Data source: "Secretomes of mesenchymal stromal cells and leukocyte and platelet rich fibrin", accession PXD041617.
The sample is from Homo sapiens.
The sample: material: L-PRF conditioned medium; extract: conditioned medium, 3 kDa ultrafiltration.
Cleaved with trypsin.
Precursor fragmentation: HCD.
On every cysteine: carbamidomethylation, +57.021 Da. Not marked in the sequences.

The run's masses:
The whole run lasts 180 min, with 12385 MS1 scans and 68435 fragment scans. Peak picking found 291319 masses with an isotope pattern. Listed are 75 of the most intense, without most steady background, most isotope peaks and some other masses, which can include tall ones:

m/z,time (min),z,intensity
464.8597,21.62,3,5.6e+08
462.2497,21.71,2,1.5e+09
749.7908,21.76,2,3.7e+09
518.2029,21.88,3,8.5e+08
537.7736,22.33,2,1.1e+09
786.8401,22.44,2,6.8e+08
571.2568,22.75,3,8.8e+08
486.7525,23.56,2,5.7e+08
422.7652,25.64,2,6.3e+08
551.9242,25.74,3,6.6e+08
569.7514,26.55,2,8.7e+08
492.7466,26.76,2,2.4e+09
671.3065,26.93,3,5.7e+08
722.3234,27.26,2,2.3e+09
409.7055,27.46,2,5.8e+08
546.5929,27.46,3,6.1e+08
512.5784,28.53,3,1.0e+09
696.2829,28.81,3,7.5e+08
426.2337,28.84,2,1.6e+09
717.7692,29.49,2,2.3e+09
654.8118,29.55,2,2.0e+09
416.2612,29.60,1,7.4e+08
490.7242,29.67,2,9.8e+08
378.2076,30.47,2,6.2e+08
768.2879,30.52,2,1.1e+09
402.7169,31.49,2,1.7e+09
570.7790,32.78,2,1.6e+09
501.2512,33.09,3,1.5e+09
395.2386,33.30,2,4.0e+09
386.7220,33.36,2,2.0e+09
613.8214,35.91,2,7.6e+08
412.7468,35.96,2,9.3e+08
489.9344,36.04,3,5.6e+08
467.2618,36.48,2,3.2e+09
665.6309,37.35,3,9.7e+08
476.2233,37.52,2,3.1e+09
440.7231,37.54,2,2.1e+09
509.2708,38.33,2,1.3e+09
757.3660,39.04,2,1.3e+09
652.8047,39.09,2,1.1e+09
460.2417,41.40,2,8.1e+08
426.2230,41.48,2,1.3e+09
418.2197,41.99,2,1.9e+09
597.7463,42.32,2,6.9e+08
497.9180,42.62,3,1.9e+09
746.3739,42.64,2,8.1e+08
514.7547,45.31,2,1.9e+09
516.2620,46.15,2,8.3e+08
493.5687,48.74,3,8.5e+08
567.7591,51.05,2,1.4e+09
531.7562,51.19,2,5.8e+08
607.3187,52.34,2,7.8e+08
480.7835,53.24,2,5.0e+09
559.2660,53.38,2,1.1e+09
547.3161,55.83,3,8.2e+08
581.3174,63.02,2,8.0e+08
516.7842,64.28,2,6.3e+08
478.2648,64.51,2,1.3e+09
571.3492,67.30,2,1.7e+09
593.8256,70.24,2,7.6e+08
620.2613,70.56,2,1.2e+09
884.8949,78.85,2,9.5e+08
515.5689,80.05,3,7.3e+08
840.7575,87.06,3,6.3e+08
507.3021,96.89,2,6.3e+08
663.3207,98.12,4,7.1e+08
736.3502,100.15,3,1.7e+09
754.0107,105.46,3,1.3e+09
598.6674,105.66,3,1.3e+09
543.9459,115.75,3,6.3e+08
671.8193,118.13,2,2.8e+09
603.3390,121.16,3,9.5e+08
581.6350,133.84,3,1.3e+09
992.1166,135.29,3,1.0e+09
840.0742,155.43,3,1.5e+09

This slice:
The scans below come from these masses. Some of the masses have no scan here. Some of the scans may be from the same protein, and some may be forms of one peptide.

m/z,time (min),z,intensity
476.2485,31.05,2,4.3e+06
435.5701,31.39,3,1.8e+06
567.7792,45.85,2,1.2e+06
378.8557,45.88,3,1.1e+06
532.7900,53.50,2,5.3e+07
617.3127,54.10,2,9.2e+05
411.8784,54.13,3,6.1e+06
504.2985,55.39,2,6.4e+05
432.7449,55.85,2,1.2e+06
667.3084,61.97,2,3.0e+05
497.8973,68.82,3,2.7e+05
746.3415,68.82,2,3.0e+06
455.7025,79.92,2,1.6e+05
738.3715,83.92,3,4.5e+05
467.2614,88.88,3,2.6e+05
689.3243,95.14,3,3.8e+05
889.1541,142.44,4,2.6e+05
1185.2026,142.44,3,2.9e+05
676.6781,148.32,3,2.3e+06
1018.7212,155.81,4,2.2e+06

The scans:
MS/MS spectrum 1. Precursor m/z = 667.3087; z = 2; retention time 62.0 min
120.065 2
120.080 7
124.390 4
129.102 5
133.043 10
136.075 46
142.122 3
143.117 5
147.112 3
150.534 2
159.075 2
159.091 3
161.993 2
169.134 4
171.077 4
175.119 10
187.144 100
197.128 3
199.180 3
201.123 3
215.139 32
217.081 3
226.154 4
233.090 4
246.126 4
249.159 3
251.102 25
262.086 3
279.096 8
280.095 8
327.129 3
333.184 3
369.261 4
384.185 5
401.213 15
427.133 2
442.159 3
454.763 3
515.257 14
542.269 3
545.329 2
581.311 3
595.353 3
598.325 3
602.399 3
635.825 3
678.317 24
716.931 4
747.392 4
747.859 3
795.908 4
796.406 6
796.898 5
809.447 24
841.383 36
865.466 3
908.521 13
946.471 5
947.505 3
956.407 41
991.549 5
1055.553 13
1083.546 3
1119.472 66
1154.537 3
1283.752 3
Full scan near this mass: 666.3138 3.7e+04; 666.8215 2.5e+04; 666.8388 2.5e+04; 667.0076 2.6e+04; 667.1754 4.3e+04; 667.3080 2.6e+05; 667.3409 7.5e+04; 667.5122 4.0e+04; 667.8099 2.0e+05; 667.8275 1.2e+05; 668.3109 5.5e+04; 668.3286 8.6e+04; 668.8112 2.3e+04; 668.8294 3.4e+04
Peptide: TLYDYYNPER, 99%
Protein: Complement C4-B (C4B, P0C0L5) (or a close relative)
Annotation:
| m/z | ion |
|---|---|
| 175.119 | y1 |
| 401.213 | y3 |
| 515.257 | y4 |
| 678.317 | y5 |
| 841.383 | y6 |
| 956.407 | y7 |
| 1119.472 | y8 |
| 215.139 | b2 |
| 384.185 | y3-17 |
| 197.128 | b2-18 |
| 187.144 | a2 |
| 251.102 | internal YD-28 |
| 279.096 | internal YD |
| 442.159 | internal YDY |
| 136.075 | imm. Y |

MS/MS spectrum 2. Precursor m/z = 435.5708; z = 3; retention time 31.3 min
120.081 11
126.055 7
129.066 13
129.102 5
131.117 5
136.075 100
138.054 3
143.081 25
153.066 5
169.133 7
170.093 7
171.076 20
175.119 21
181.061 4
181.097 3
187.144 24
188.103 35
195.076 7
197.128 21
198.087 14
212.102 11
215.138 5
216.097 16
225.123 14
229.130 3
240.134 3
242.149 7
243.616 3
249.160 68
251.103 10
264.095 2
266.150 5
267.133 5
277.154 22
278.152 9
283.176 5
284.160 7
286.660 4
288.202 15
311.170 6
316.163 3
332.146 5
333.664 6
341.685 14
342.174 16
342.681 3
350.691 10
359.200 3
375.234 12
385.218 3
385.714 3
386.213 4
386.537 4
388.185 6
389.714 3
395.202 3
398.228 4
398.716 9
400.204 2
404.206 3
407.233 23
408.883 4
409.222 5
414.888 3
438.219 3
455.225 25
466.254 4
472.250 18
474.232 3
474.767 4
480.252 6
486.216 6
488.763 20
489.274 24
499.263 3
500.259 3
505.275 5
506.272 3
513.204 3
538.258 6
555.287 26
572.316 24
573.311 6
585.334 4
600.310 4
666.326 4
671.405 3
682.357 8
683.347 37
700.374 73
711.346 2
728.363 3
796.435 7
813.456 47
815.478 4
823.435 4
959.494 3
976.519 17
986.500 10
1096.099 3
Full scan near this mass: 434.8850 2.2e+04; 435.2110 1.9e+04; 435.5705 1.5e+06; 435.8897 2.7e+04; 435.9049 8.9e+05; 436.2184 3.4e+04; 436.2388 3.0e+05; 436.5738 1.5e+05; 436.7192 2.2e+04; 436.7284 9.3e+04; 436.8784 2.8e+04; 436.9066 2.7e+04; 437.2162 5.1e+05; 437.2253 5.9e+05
Peptide: NTLYLQT[-18.0106]NSLR, 90%
Protein: Probable non-functional immunoglobulin heavy variable 3-35 (IGHV3-35, A0A0C4DH35)
Annotation:
| m/z | ion |
|---|---|
| 175.119 | y1 |
| 288.202 | y2 |
| 375.234 | y3 |
| 489.274 | y4 |
| 572.316 | y5 |
| 286.660 | y5^2 |
| 700.374 | y6 |
| 350.691 | y6^2 |
| 813.456 | y7 |
| 407.233 | y7^2 |
| 976.519 | y8 |
| 488.763 | y8^2 |
| 216.097 | b2 |
| 472.250 | y4-17 |
| 555.287 | y5-17 |
| 278.152 | y5-17^2 |
| 682.357 | y6-18 |
| 683.347 | y6-17 |
| 341.685 | y6-18^2 |
| 342.174 | y6-17^2 |
| 796.435 | y7-17 |
| 398.228 | y7-18^2 |
| 398.716 | y7-17^2 |
| 959.494 | y8-17 |
| 480.252 | y8-17^2 |
| 198.087 | b2-18 |
| 311.170 | b3-18 |
| 474.232 | b4-18 |
| 188.103 | a2 |
| 187.144 | internal TL-28 |
| 197.128 | internal TL-18 |
| 212.102 | internal QT[-18.0106] |
| 215.138 | internal TL |
| 242.149 | internal LQ |
| 249.160 | internal LY-28 |
| 277.154 | internal LY |
| 136.075 | imm. Y |

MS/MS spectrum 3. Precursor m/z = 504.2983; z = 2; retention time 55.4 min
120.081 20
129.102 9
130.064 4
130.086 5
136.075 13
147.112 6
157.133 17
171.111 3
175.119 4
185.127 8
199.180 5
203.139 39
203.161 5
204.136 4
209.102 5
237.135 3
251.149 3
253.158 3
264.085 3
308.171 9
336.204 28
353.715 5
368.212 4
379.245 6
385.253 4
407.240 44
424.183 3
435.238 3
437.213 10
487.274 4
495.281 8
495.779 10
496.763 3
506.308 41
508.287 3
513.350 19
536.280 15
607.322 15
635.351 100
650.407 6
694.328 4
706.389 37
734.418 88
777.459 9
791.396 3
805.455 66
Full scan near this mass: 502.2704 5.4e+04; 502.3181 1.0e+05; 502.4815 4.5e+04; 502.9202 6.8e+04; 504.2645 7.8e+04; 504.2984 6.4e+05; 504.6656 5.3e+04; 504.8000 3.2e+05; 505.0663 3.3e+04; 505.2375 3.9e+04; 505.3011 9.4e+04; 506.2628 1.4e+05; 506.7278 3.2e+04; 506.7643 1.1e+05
Peptide: VVHAVEVALA, 99%
Protein: Alpha-2-HS-glycoprotein (AHSG, P12763, Bos taurus), a common contaminant
Annotation:
| m/z | ion |
|---|---|
| 203.139 | y2 |
| 336.204 | b3 |
| 407.240 | b4 |
| 506.308 | b5 |
| 635.351 | b6 |
| 734.418 | b7 |
| 805.455 | b8 |
| 185.127 | y2-18 |
| 379.245 | a4 |
| 777.459 | a8 |
| 495.779 | prec-17^2 |
| 171.111 | internal AV |
| 209.102 | internal HA |
| 237.135 | internal VH |
| 308.171 | internal VHA |
| 437.213 | internal HAVE |

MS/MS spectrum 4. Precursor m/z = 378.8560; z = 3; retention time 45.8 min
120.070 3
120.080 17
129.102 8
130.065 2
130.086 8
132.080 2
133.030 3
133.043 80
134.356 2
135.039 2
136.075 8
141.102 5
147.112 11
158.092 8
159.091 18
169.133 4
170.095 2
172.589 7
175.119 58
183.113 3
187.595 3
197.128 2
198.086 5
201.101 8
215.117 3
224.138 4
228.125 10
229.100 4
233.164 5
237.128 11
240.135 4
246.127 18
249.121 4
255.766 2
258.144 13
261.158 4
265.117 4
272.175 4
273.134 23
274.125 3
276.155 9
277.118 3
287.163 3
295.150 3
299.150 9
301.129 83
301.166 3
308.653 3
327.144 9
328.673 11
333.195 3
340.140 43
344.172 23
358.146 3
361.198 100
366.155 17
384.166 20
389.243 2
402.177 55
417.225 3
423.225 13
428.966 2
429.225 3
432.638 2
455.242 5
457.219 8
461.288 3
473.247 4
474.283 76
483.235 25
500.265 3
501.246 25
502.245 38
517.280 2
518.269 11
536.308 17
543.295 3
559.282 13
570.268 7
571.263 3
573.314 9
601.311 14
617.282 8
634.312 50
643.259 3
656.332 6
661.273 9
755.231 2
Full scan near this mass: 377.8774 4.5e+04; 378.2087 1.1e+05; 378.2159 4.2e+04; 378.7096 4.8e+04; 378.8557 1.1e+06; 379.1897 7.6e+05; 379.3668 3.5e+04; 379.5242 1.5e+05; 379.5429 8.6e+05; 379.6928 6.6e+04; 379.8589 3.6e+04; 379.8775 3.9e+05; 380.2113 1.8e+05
Peptide: HYTVCIWR, 99%
Protein: Complement C4-B (C4B, P0C0L5) (or a close relative)
Annotation:
| m/z | ion |
|---|---|
| 175.119 | y1 |
| 361.198 | y2 |
| 474.283 | y3 |
| 634.312 | y4 |
| 301.129 | b2 |
| 402.177 | b3 |
| 501.246 | b4 |
| 661.273 | b5 |
| 158.092 | y1-17 |
| 344.172 | y2-17 |
| 172.589 | y2-17^2 |
| 617.282 | y4-17 |
| 384.166 | b3-18 |
| 483.235 | b4-18 |
| 643.259 | b5-18 |
| 273.134 | a2 |
| 473.247 | a4 |
| 265.117 | internal YT |
| 133.043 | imm. C(cam) |
| 136.075 | imm. Y |
| 159.091 | imm. W |

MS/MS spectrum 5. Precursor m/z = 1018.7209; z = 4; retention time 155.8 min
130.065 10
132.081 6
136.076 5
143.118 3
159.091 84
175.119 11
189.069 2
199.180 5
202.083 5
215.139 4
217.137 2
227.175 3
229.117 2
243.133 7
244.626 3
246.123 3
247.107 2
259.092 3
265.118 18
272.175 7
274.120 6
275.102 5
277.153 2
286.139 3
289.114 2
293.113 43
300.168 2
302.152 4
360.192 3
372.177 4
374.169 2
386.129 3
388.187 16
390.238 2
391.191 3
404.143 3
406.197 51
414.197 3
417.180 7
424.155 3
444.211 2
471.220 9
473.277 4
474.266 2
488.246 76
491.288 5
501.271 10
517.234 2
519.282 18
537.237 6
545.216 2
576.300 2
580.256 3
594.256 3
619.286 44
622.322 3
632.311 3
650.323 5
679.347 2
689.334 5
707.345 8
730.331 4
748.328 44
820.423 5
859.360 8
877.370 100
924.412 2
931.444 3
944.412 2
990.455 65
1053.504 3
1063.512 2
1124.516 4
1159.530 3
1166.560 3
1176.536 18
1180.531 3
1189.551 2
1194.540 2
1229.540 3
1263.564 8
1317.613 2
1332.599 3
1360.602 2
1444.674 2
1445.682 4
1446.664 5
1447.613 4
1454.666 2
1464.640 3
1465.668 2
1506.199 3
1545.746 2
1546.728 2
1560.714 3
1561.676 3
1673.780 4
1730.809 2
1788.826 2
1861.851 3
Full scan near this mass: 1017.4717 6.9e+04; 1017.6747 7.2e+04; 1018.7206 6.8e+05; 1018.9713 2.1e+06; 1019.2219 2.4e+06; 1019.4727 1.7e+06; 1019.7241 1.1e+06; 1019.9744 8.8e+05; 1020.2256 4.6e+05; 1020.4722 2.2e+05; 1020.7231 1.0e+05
Peptide: EYLIMGLDGATYDLEGHPQYLLDSNSWIEEMPSER, 99%
Protein: Complement C4-B (C4B, P0C0L5) (or a close relative)
Annotation:
| m/z | ion |
|---|---|
| 175.119 | y1 |
| 391.191 | y3 |
| 488.246 | y4 |
| 244.626 | y4^2 |
| 619.286 | y5 |
| 748.328 | y6 |
| 877.370 | y7 |
| 990.455 | y8 |
| 1176.536 | y9 |
| 1263.564 | y10 |
| 1464.640 | y12 |
| 1194.540 | y20^2 |
| 1454.666 | y24^2 |
| 293.113 | b2 |
| 406.197 | b3 |
| 519.282 | b4 |
| 650.323 | b5 |
| 707.345 | b6 |
| 820.423 | b7 |
| 1063.512 | b10 |
| 374.169 | y3-17 |
| 471.220 | y4-17 |
| 859.360 | y7-18 |
| 580.256 | y9-17^2 |
| 1447.613 | y12-17 |
| 275.102 | b2-18 |
| 388.187 | b3-18 |
| 501.271 | b4-18 |
| 632.311 | b5-18 |
| 689.334 | b6-18 |
| 265.118 | a2 |
| 491.288 | a4 |
| 622.322 | a5 |
| 679.347 | a6 |
| 189.069 | internal MG |
| 199.180 | internal LI-28 |
| 202.083 | internal SN |
| 215.139 | internal LE-28 |
| 227.175 | internal LI |
| 229.117 | internal LD |
| 243.133 | internal LE |
| 246.123 | internal SW-28 |
| 259.092 | internal EE |
| 272.175 | internal WI-28 |
| 274.120 | internal SW |
| 277.153 | internal YL |
| 286.139 | internal GLD |
| 289.114 | internal SNS |
| 300.168 | internal WI |
| 302.152 | internal IMG |
| 372.177 | internal IEE |
| 390.238 | internal YLI |
| 404.143 | internal DSNS |
| 417.180 | internal MGLD |
| 136.076 | imm. Y |
| 159.091 | imm. W |

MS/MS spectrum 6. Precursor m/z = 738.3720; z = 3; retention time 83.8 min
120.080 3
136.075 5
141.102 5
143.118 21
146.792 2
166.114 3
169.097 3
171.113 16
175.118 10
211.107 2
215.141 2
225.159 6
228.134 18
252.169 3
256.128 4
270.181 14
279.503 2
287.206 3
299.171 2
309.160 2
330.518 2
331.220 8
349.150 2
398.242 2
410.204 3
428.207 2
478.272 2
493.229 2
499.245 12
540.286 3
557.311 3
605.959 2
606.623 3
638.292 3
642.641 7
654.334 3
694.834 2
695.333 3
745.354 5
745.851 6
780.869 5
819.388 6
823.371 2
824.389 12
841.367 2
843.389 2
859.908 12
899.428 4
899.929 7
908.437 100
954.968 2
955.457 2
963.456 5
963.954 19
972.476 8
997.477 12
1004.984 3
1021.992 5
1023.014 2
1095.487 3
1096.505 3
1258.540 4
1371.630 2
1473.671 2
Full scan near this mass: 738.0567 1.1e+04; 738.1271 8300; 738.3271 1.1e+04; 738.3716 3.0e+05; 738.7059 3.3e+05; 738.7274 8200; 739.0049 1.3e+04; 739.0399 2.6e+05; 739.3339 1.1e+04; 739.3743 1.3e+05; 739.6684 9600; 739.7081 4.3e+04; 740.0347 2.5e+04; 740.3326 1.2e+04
Peptide: GLVQPASATLYDYYNPERR, 99%
Protein: Complement C4-B (C4B, P0C0L5) (or a close relative)
Annotation:
| m/z | ion |
|---|---|
| 175.118 | y1 |
| 331.220 | y2 |
| 166.114 | y2^2 |
| 557.311 | y4 |
| 997.477 | y7 |
| 499.245 | y7^2 |
| 638.292 | y9^2 |
| 694.834 | y10^2 |
| 745.354 | y11^2 |
| 780.869 | y12^2 |
| 824.389 | y13^2 |
| 859.908 | y14^2 |
| 908.437 | y15^2 |
| 972.476 | y16^2 |
| 1021.992 | y17^2 |
| 171.113 | b2 |
| 270.181 | b3 |
| 398.242 | b4 |
| 540.286 | y4-17 |
| 654.334 | y5-17 |
| 1095.487 | y8-17 |
| 1258.540 | y9-17 |
| 1371.630 | y10-17 |
| 899.428 | y15-18^2 |
| 899.929 | y15-17^2 |
| 963.456 | y16-18^2 |
| 963.954 | y16-17^2 |
| 252.169 | b3-18 |
| 478.272 | b5-17 |
| 143.118 | a2 |
| 141.102 | internal PA-28 |
| 169.097 | internal PA |
| 228.134 | internal VQ |
| 256.128 | internal PAS |
| 493.229 | internal TLYD |
| 136.075 | imm. Y |
| 695.333 | y10^2 M+1 |
| 745.851 | y11^2 M+1 |

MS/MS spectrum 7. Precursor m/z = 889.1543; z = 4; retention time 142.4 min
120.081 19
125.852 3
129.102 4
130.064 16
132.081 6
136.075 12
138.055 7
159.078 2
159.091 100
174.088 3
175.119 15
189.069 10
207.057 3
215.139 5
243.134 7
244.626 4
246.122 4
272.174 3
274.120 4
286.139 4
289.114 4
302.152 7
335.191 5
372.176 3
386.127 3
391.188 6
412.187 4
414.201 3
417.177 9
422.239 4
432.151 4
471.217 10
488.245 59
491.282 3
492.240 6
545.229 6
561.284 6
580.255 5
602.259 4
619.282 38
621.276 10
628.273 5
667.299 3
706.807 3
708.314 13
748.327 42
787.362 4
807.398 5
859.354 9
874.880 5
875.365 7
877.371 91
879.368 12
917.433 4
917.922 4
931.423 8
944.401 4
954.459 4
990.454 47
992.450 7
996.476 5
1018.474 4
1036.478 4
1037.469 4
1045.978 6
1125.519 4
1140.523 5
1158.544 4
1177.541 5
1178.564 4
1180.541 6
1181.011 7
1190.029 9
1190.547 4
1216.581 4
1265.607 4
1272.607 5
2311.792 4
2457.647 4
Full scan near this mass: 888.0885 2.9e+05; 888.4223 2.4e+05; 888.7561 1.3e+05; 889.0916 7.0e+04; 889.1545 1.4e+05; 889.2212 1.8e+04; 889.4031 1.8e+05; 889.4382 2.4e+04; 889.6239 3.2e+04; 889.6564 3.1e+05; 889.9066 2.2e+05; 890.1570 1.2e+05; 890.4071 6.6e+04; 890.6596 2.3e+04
Against scan 5, the neutral mass is about 518.27 Da lighter. Recurring here: scan 5's y1, y4, y4^2, y5, y6, y7 and y8. Shifted by that mass: scan 5's b7 to 302.152 (b3 here).
Peptide: MGLDGATYDLEGHPQYLLDSNSWIEEMPSER, 90%
Protein: Complement C4-B (C4B, P0C0L5) (or a close relative)
Annotation:
| m/z | ion |
|---|---|
| 175.119 | y1 |
| 488.245 | y4 |
| 244.626 | y4^2 |
| 619.282 | y5 |
| 748.327 | y6 |
| 877.371 | y7 |
| 990.454 | y8 |
| 189.069 | b2 |
| 302.152 | b3 |
| 417.177 | b4 |
| 874.880 | b16^2 |
| 931.423 | b17^2 |
| 471.217 | y4-17 |
| 602.259 | y5-17 |
| 859.354 | y7-18 |
| 580.255 | y9-17^2 |
| 628.273 | b7-18 |
| 1036.478 | b19-18^2 |
| 1181.011 | b22-17^2 |
| 215.139 | internal LE-28 |
| 243.134 | internal LE |
| 246.122 | internal SW-28 |
| 274.120 | internal SW |
| 286.139 | internal GLD |
| 289.114 | internal SNS |
| 372.176 | internal IEE |
| 136.075 | imm. Y |
| 159.091 | imm. W |

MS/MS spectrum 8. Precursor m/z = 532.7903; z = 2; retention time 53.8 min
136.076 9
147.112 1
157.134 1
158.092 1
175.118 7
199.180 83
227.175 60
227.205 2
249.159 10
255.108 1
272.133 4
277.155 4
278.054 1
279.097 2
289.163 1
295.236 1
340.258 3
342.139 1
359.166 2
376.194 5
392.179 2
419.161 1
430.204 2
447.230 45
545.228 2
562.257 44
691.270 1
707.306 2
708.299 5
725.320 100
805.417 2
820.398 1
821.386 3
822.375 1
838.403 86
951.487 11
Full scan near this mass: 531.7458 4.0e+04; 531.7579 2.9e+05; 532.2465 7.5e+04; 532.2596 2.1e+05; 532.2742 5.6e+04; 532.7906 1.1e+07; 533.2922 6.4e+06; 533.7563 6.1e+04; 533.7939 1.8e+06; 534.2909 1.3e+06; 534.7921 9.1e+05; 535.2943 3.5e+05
Peptide: LLIYDASNR, 99%
Protein: Immunoglobulin kappa variable 3-11 (IGKV3-11, P04433) (or a close relative)
Annotation:
| m/z | ion |
|---|---|
| 175.118 | y1 |
| 289.163 | y2 |
| 376.194 | y3 |
| 447.230 | y4 |
| 562.257 | y5 |
| 725.320 | y6 |
| 838.403 | y7 |
| 951.487 | y8 |
| 227.175 | b2 |
| 340.258 | b3 |
| 158.092 | y1-17 |
| 272.133 | y2-17 |
| 359.166 | y3-17 |
| 430.204 | y4-17 |
| 545.228 | y5-17 |
| 707.306 | y6-18 |
| 708.299 | y6-17 |
| 820.398 | y7-18 |
| 199.180 | a2 |
| 249.159 | internal IY-28 |
| 277.155 | internal IY |
| 279.097 | internal YD |
| 392.179 | internal IYD |
| 136.076 | imm. Y |

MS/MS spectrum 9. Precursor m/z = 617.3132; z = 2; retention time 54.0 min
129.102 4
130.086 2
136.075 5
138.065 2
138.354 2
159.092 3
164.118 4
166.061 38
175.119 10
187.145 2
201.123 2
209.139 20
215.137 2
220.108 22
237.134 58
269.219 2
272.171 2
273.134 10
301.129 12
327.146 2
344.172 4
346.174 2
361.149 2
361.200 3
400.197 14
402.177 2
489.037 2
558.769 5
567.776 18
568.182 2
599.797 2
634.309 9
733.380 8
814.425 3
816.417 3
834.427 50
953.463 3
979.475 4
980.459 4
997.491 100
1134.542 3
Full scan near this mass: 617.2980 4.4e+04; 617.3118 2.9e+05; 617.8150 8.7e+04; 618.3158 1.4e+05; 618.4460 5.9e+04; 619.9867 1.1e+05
Compared with scan 4, the neutral mass is about 99.07 Da heavier. The peaks in common include that scan's y1, y2 and y4. Shifted by that mass: scan 4's b2 to 400.197 (b3 here).
Peptide: VHYTVCIWR, 99%
Protein: Complement C4-B (C4B, P0C0L5) (or a close relative)
Annotation:
| m/z | ion |
|---|---|
| 175.119 | y1 |
| 361.200 | y2 |
| 634.309 | y4 |
| 733.380 | y5 |
| 834.427 | y6 |
| 997.491 | y7 |
| 1134.542 | y8 |
| 567.776 | y8^2 |
| 237.134 | b2 |
| 400.197 | b3 |
| 344.172 | y2-17 |
| 816.417 | y6-18 |
| 979.475 | y7-18 |
| 980.459 | y7-17 |
| 558.769 | y8-18^2 |
| 209.139 | a2 |
| 201.123 | internal TV |
| 273.134 | internal HY-28 |
| 301.129 | internal HY |
| 402.177 | internal HYT |
| 136.075 | imm. Y |
| 159.092 | imm. W |

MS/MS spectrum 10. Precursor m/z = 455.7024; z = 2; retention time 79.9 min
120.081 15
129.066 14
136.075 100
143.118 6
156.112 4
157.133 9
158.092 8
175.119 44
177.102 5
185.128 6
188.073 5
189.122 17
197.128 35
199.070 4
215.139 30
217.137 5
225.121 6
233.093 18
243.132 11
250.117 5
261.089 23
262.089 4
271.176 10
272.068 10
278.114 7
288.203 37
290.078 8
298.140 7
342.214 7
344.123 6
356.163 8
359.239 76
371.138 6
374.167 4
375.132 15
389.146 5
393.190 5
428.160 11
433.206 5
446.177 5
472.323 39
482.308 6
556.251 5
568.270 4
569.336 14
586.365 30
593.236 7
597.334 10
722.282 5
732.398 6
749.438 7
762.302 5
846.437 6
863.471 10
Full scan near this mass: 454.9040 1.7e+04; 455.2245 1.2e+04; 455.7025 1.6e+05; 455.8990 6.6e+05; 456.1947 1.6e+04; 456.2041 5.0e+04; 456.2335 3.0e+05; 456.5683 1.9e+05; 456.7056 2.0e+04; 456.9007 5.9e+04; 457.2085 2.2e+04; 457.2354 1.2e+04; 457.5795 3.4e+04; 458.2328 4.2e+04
Peptide: ECVGFEAV, 60%
Protein: Complement C4-B (C4B, P0C0L5) (or a close relative), if the peptide is right
Annotation:
| m/z | ion |
|---|---|
| 189.122 | y2 |
| 290.078 | b2 |
| 389.146 | b3 |
| 446.177 | b4 |
| 593.236 | b5 |
| 722.282 | b6 |
| 272.068 | b2-18 |
| 371.138 | b3-18 |
| 428.160 | b4-18 |
| 262.089 | a2 |
| 120.081 | imm. F |

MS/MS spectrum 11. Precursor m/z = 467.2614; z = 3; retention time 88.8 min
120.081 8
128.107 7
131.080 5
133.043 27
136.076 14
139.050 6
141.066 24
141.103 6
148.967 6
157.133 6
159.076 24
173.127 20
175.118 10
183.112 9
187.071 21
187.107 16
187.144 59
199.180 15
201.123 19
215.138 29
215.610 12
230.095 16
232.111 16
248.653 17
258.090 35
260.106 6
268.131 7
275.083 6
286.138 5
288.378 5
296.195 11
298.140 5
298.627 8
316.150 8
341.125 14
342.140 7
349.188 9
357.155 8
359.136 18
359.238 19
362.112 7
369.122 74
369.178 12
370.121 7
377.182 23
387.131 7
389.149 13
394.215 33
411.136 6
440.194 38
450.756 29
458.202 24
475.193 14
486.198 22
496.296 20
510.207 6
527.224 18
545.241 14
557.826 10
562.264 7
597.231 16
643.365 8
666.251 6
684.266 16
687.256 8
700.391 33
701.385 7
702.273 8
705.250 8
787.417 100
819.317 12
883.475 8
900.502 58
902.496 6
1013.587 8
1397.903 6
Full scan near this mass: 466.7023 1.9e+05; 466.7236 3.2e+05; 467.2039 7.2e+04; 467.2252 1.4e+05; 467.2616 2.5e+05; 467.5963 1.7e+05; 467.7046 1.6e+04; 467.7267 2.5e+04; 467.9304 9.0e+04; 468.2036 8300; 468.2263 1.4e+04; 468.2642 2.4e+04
Peptide: ADVTLLSGFHALR, 99%
Protein: Complement C4-B (C4B, P0C0L5) (or a close relative)
Annotation:
| m/z | ion |
|---|---|
| 175.118 | y1 |
| 359.238 | y3 |
| 496.296 | y4 |
| 248.653 | y4^2 |
| 643.365 | y5 |
| 787.417 | y7 |
| 394.215 | y7^2 |
| 900.502 | y8 |
| 450.756 | y8^2 |
| 1013.587 | y9 |
| 557.826 | y10^2 |
| 187.071 | b2 |
| 286.138 | b3 |
| 700.391 | b7 |
| 883.475 | y8-17 |
| 268.131 | b3-18 |
| 369.178 | b4-18 |
| 159.076 | a2 |
| 298.140 | internal DVT-18 |
| 316.150 | internal DVT |
| 120.081 | imm. F |

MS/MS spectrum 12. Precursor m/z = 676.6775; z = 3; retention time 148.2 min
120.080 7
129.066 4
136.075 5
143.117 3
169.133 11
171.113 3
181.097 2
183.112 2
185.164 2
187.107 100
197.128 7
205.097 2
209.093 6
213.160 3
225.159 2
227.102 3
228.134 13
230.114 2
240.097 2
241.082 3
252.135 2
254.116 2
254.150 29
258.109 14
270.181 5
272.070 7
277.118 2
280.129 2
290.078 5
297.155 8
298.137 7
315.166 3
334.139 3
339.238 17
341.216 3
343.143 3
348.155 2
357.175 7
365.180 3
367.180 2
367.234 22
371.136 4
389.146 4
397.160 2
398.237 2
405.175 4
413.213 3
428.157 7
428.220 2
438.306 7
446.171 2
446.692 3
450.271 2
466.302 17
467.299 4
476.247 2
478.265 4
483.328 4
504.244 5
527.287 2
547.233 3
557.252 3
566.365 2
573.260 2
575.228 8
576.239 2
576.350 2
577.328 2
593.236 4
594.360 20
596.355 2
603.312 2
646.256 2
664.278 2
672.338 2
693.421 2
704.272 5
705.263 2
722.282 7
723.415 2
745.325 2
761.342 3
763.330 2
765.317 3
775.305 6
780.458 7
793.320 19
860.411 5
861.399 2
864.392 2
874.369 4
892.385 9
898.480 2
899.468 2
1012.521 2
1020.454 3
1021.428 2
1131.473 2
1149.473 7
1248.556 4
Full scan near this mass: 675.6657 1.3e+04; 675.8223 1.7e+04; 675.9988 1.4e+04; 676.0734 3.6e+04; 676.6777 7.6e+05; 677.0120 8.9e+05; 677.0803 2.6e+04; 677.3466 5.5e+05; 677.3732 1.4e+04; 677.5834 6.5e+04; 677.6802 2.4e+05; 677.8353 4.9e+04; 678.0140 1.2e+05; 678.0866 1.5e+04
Peptide: ECVGFEAVQEVPVGLVQPA, 99%
Protein: Complement C4-B (C4B, P0C0L5) (or a close relative)
Annotation:
| m/z | ion |
|---|---|
| 187.107 | y2 |
| 315.166 | y3 |
| 780.458 | y8 |
| 290.078 | b2 |
| 389.146 | b3 |
| 446.171 | b4 |
| 593.236 | b5 |
| 722.282 | b6 |
| 793.320 | b7 |
| 892.385 | b8 |
| 1020.454 | b9 |
| 1149.473 | b10 |
| 1248.556 | b11 |
| 297.155 | y3-18 |
| 298.137 | y3-17 |
| 272.070 | b2-18 |
| 371.136 | b3-18 |
| 428.157 | b4-18 |
| 575.228 | b5-18 |
| 704.272 | b6-18 |
| 775.305 | b7-18 |
| 874.369 | b8-18 |
| 1131.473 | b10-18 |
| 765.317 | a7 |
| 864.392 | a8 |
| 143.117 | internal AV-28 |
| 169.133 | internal VP-28 |
| 171.113 | internal AV |
| 185.164 | internal LV-28 |
| 197.128 | internal VP |
| 205.097 | internal GF |
| 213.160 | internal LV |
| 228.134 | internal VQ |
| 230.114 | internal QE-28 |
| 240.097 | internal QE-18 |
| 254.150 | internal PVG |
| 258.109 | internal QE |
| 270.181 | internal VGL |
| 277.118 | internal FE |
| 334.139 | internal GFE |
| 341.216 | internal LVQ |
| 348.155 | internal FEA |
| 357.175 | internal VQE |
| 367.234 | internal PVGL |
| 398.237 | internal GLVQ |
| 405.175 | internal GFEA |
| 466.302 | internal PVGLV |
| 594.360 | internal PVGLVQ |
| 120.080 | imm. F |

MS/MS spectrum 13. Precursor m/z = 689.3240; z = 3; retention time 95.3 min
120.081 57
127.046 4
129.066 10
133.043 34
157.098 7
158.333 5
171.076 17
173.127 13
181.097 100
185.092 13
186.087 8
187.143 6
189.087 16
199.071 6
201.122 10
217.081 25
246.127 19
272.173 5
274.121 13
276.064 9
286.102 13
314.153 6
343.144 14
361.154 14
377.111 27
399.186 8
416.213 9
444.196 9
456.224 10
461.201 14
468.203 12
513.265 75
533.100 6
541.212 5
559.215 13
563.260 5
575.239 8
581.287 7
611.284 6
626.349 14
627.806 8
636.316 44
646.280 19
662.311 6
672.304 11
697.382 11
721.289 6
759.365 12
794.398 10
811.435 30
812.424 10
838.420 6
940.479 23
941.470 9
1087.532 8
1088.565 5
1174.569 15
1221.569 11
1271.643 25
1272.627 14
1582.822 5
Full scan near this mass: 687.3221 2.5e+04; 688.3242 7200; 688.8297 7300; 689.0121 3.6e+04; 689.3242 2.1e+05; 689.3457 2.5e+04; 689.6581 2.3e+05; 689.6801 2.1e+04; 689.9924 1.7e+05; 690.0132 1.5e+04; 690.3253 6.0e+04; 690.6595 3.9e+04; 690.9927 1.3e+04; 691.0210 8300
Peptide: none found

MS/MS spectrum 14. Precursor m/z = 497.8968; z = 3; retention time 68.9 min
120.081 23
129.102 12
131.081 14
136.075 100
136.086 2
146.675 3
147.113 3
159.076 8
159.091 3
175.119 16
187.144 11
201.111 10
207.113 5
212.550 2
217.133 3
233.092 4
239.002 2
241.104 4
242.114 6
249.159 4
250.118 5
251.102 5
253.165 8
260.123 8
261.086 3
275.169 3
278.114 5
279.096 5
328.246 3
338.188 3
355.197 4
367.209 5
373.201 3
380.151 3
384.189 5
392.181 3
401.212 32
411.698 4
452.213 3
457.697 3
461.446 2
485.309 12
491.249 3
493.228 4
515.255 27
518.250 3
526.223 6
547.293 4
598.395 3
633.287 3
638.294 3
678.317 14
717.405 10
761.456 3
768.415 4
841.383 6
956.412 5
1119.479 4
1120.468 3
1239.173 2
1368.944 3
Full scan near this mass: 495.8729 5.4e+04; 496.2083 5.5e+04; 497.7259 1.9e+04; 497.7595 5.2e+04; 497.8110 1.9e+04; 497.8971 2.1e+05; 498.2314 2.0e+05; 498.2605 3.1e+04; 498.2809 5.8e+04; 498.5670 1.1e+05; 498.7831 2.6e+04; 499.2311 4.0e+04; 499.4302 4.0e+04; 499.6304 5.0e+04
Against scan 1, this peptide measures about 158.07 Da heavier. Shared peaks include scan 1's y1, y3, y4, y5, y6, y7 and y8. Moved by the same mass: that scan's b2 to 373.201 (b4 here).
Peptide: SATLYDYYNPER, 99%
Protein: Complement C4-B (C4B, P0C0L5) (or a close relative)
Annotation:
| m/z | ion |
|---|---|
| 175.119 | y1 |
| 401.212 | y3 |
| 201.111 | y3^2 |
| 515.255 | y4 |
| 678.317 | y5 |
| 841.383 | y6 |
| 956.412 | y7 |
| 1119.479 | y8 |
| 159.076 | b2 |
| 260.123 | b3 |
| 373.201 | b4 |
| 384.189 | y3-17 |
| 242.114 | b3-18 |
| 355.197 | b4-18 |
| 633.287 | b6-18 |
| 131.081 | a2 |
| 250.118 | internal YN-28 |
| 251.102 | internal YD-28 |
| 278.114 | internal YN |
| 279.096 | internal YD |
| 392.181 | internal LYD |
| 493.228 | internal TLYD |
| 136.075 | imm. Y |

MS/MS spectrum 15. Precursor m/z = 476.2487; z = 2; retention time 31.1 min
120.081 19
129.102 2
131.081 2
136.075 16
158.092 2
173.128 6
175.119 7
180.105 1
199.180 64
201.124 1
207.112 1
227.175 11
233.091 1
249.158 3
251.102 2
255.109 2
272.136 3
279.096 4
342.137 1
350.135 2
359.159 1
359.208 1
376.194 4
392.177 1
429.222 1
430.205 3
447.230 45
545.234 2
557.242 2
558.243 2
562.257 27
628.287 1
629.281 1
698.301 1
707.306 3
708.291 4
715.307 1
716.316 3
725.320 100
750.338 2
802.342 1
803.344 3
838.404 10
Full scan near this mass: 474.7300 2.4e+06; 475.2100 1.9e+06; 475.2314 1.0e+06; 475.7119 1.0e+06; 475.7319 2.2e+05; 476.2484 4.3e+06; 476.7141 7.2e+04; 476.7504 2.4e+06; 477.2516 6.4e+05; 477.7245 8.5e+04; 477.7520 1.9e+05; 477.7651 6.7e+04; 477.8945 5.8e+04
Against scan 8, this peptide measures about 113.08 Da lighter. Recurring here: scan 8's b2, y1, y3, y4, y5, y6 and y7.
Peptide: LIYDASNR, 99%
Protein: Immunoglobulin kappa variable 3-11 (IGKV3-11, P04433) (or a close relative)
Annotation:
| m/z | ion |
|---|---|
| 175.119 | y1 |
| 376.194 | y3 |
| 447.230 | y4 |
| 562.257 | y5 |
| 725.320 | y6 |
| 838.404 | y7 |
| 227.175 | b2 |
| 158.092 | y1-17 |
| 272.136 | y2-17 |
| 429.222 | y4-18 |
| 430.205 | y4-17 |
| 545.234 | y5-17 |
| 707.306 | y6-18 |
| 708.291 | y6-17 |
| 199.180 | a2 |
| 251.102 | internal YD-28 |
| 279.096 | internal YD |
| 350.135 | internal YDA |
| 136.075 | imm. Y |

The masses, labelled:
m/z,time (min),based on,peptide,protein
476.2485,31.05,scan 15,LIYDASNR,IGKV3-11 (or a close relative)
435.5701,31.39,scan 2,NTLYLQT[-18.0106]NSLR,IGHV3-35
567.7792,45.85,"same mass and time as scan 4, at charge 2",HYTVCIWR,C4B (or a close relative)
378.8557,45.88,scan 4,HYTVCIWR,C4B (or a close relative)
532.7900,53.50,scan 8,LLIYDASNR,IGKV3-11 (or a close relative)
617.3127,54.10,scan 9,VHYTVCIWR,C4B (or a close relative)
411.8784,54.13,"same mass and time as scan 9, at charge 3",VHYTVCIWR,C4B (or a close relative)
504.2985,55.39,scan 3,VVHAVEVALA,"AHSG of Bos taurus, a contaminant"
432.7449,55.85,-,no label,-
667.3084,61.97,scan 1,TLYDYYNPER,C4B (or a close relative)
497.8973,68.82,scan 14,SATLYDYYNPER,C4B (or a close relative)
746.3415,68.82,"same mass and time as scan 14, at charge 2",SATLYDYYNPER,C4B (or a close relative)
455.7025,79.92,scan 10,ECVGFEAV (uncertain),"C4B (or a close relative), if the peptide is right"
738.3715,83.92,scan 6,GLVQPASATLYDYYNPERR,C4B (or a close relative)
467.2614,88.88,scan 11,ADVTLLSGFHALR,C4B (or a close relative)
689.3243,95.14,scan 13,no label,-
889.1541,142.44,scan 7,MGLDGATYDLEGHPQYLLDSNSWIEEMPSER,C4B (or a close relative)
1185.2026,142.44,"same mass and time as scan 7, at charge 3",MGLDGATYDLEGHPQYLLDSNSWIEEMPSER,C4B (or a close relative)
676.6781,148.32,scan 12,ECVGFEAVQEVPVGLVQPA,C4B (or a close relative)
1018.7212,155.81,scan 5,EYLIMGLDGATYDLEGHPQYLLDSNSWIEEMPSER,C4B (or a close relative)

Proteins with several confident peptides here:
- Scans 1, 4, 5, 6, 7, 9, 11, 12 and 14: 9 peptides of Complement C4-B (C4B, P0C0L5). These scans cover residues 1466-1474, 1486-1498, 1534-1565 and 1682-1716 of its 1744 residues. Each could also come from a close relative. Scan 10 may belong here too.
- Scans 8 and 15: 2 peptides of Immunoglobulin kappa variable 3-11 (IGKV3-11, P04433). These scans cover residues 66-74 of its 115 residues. Each could also come from a close relative.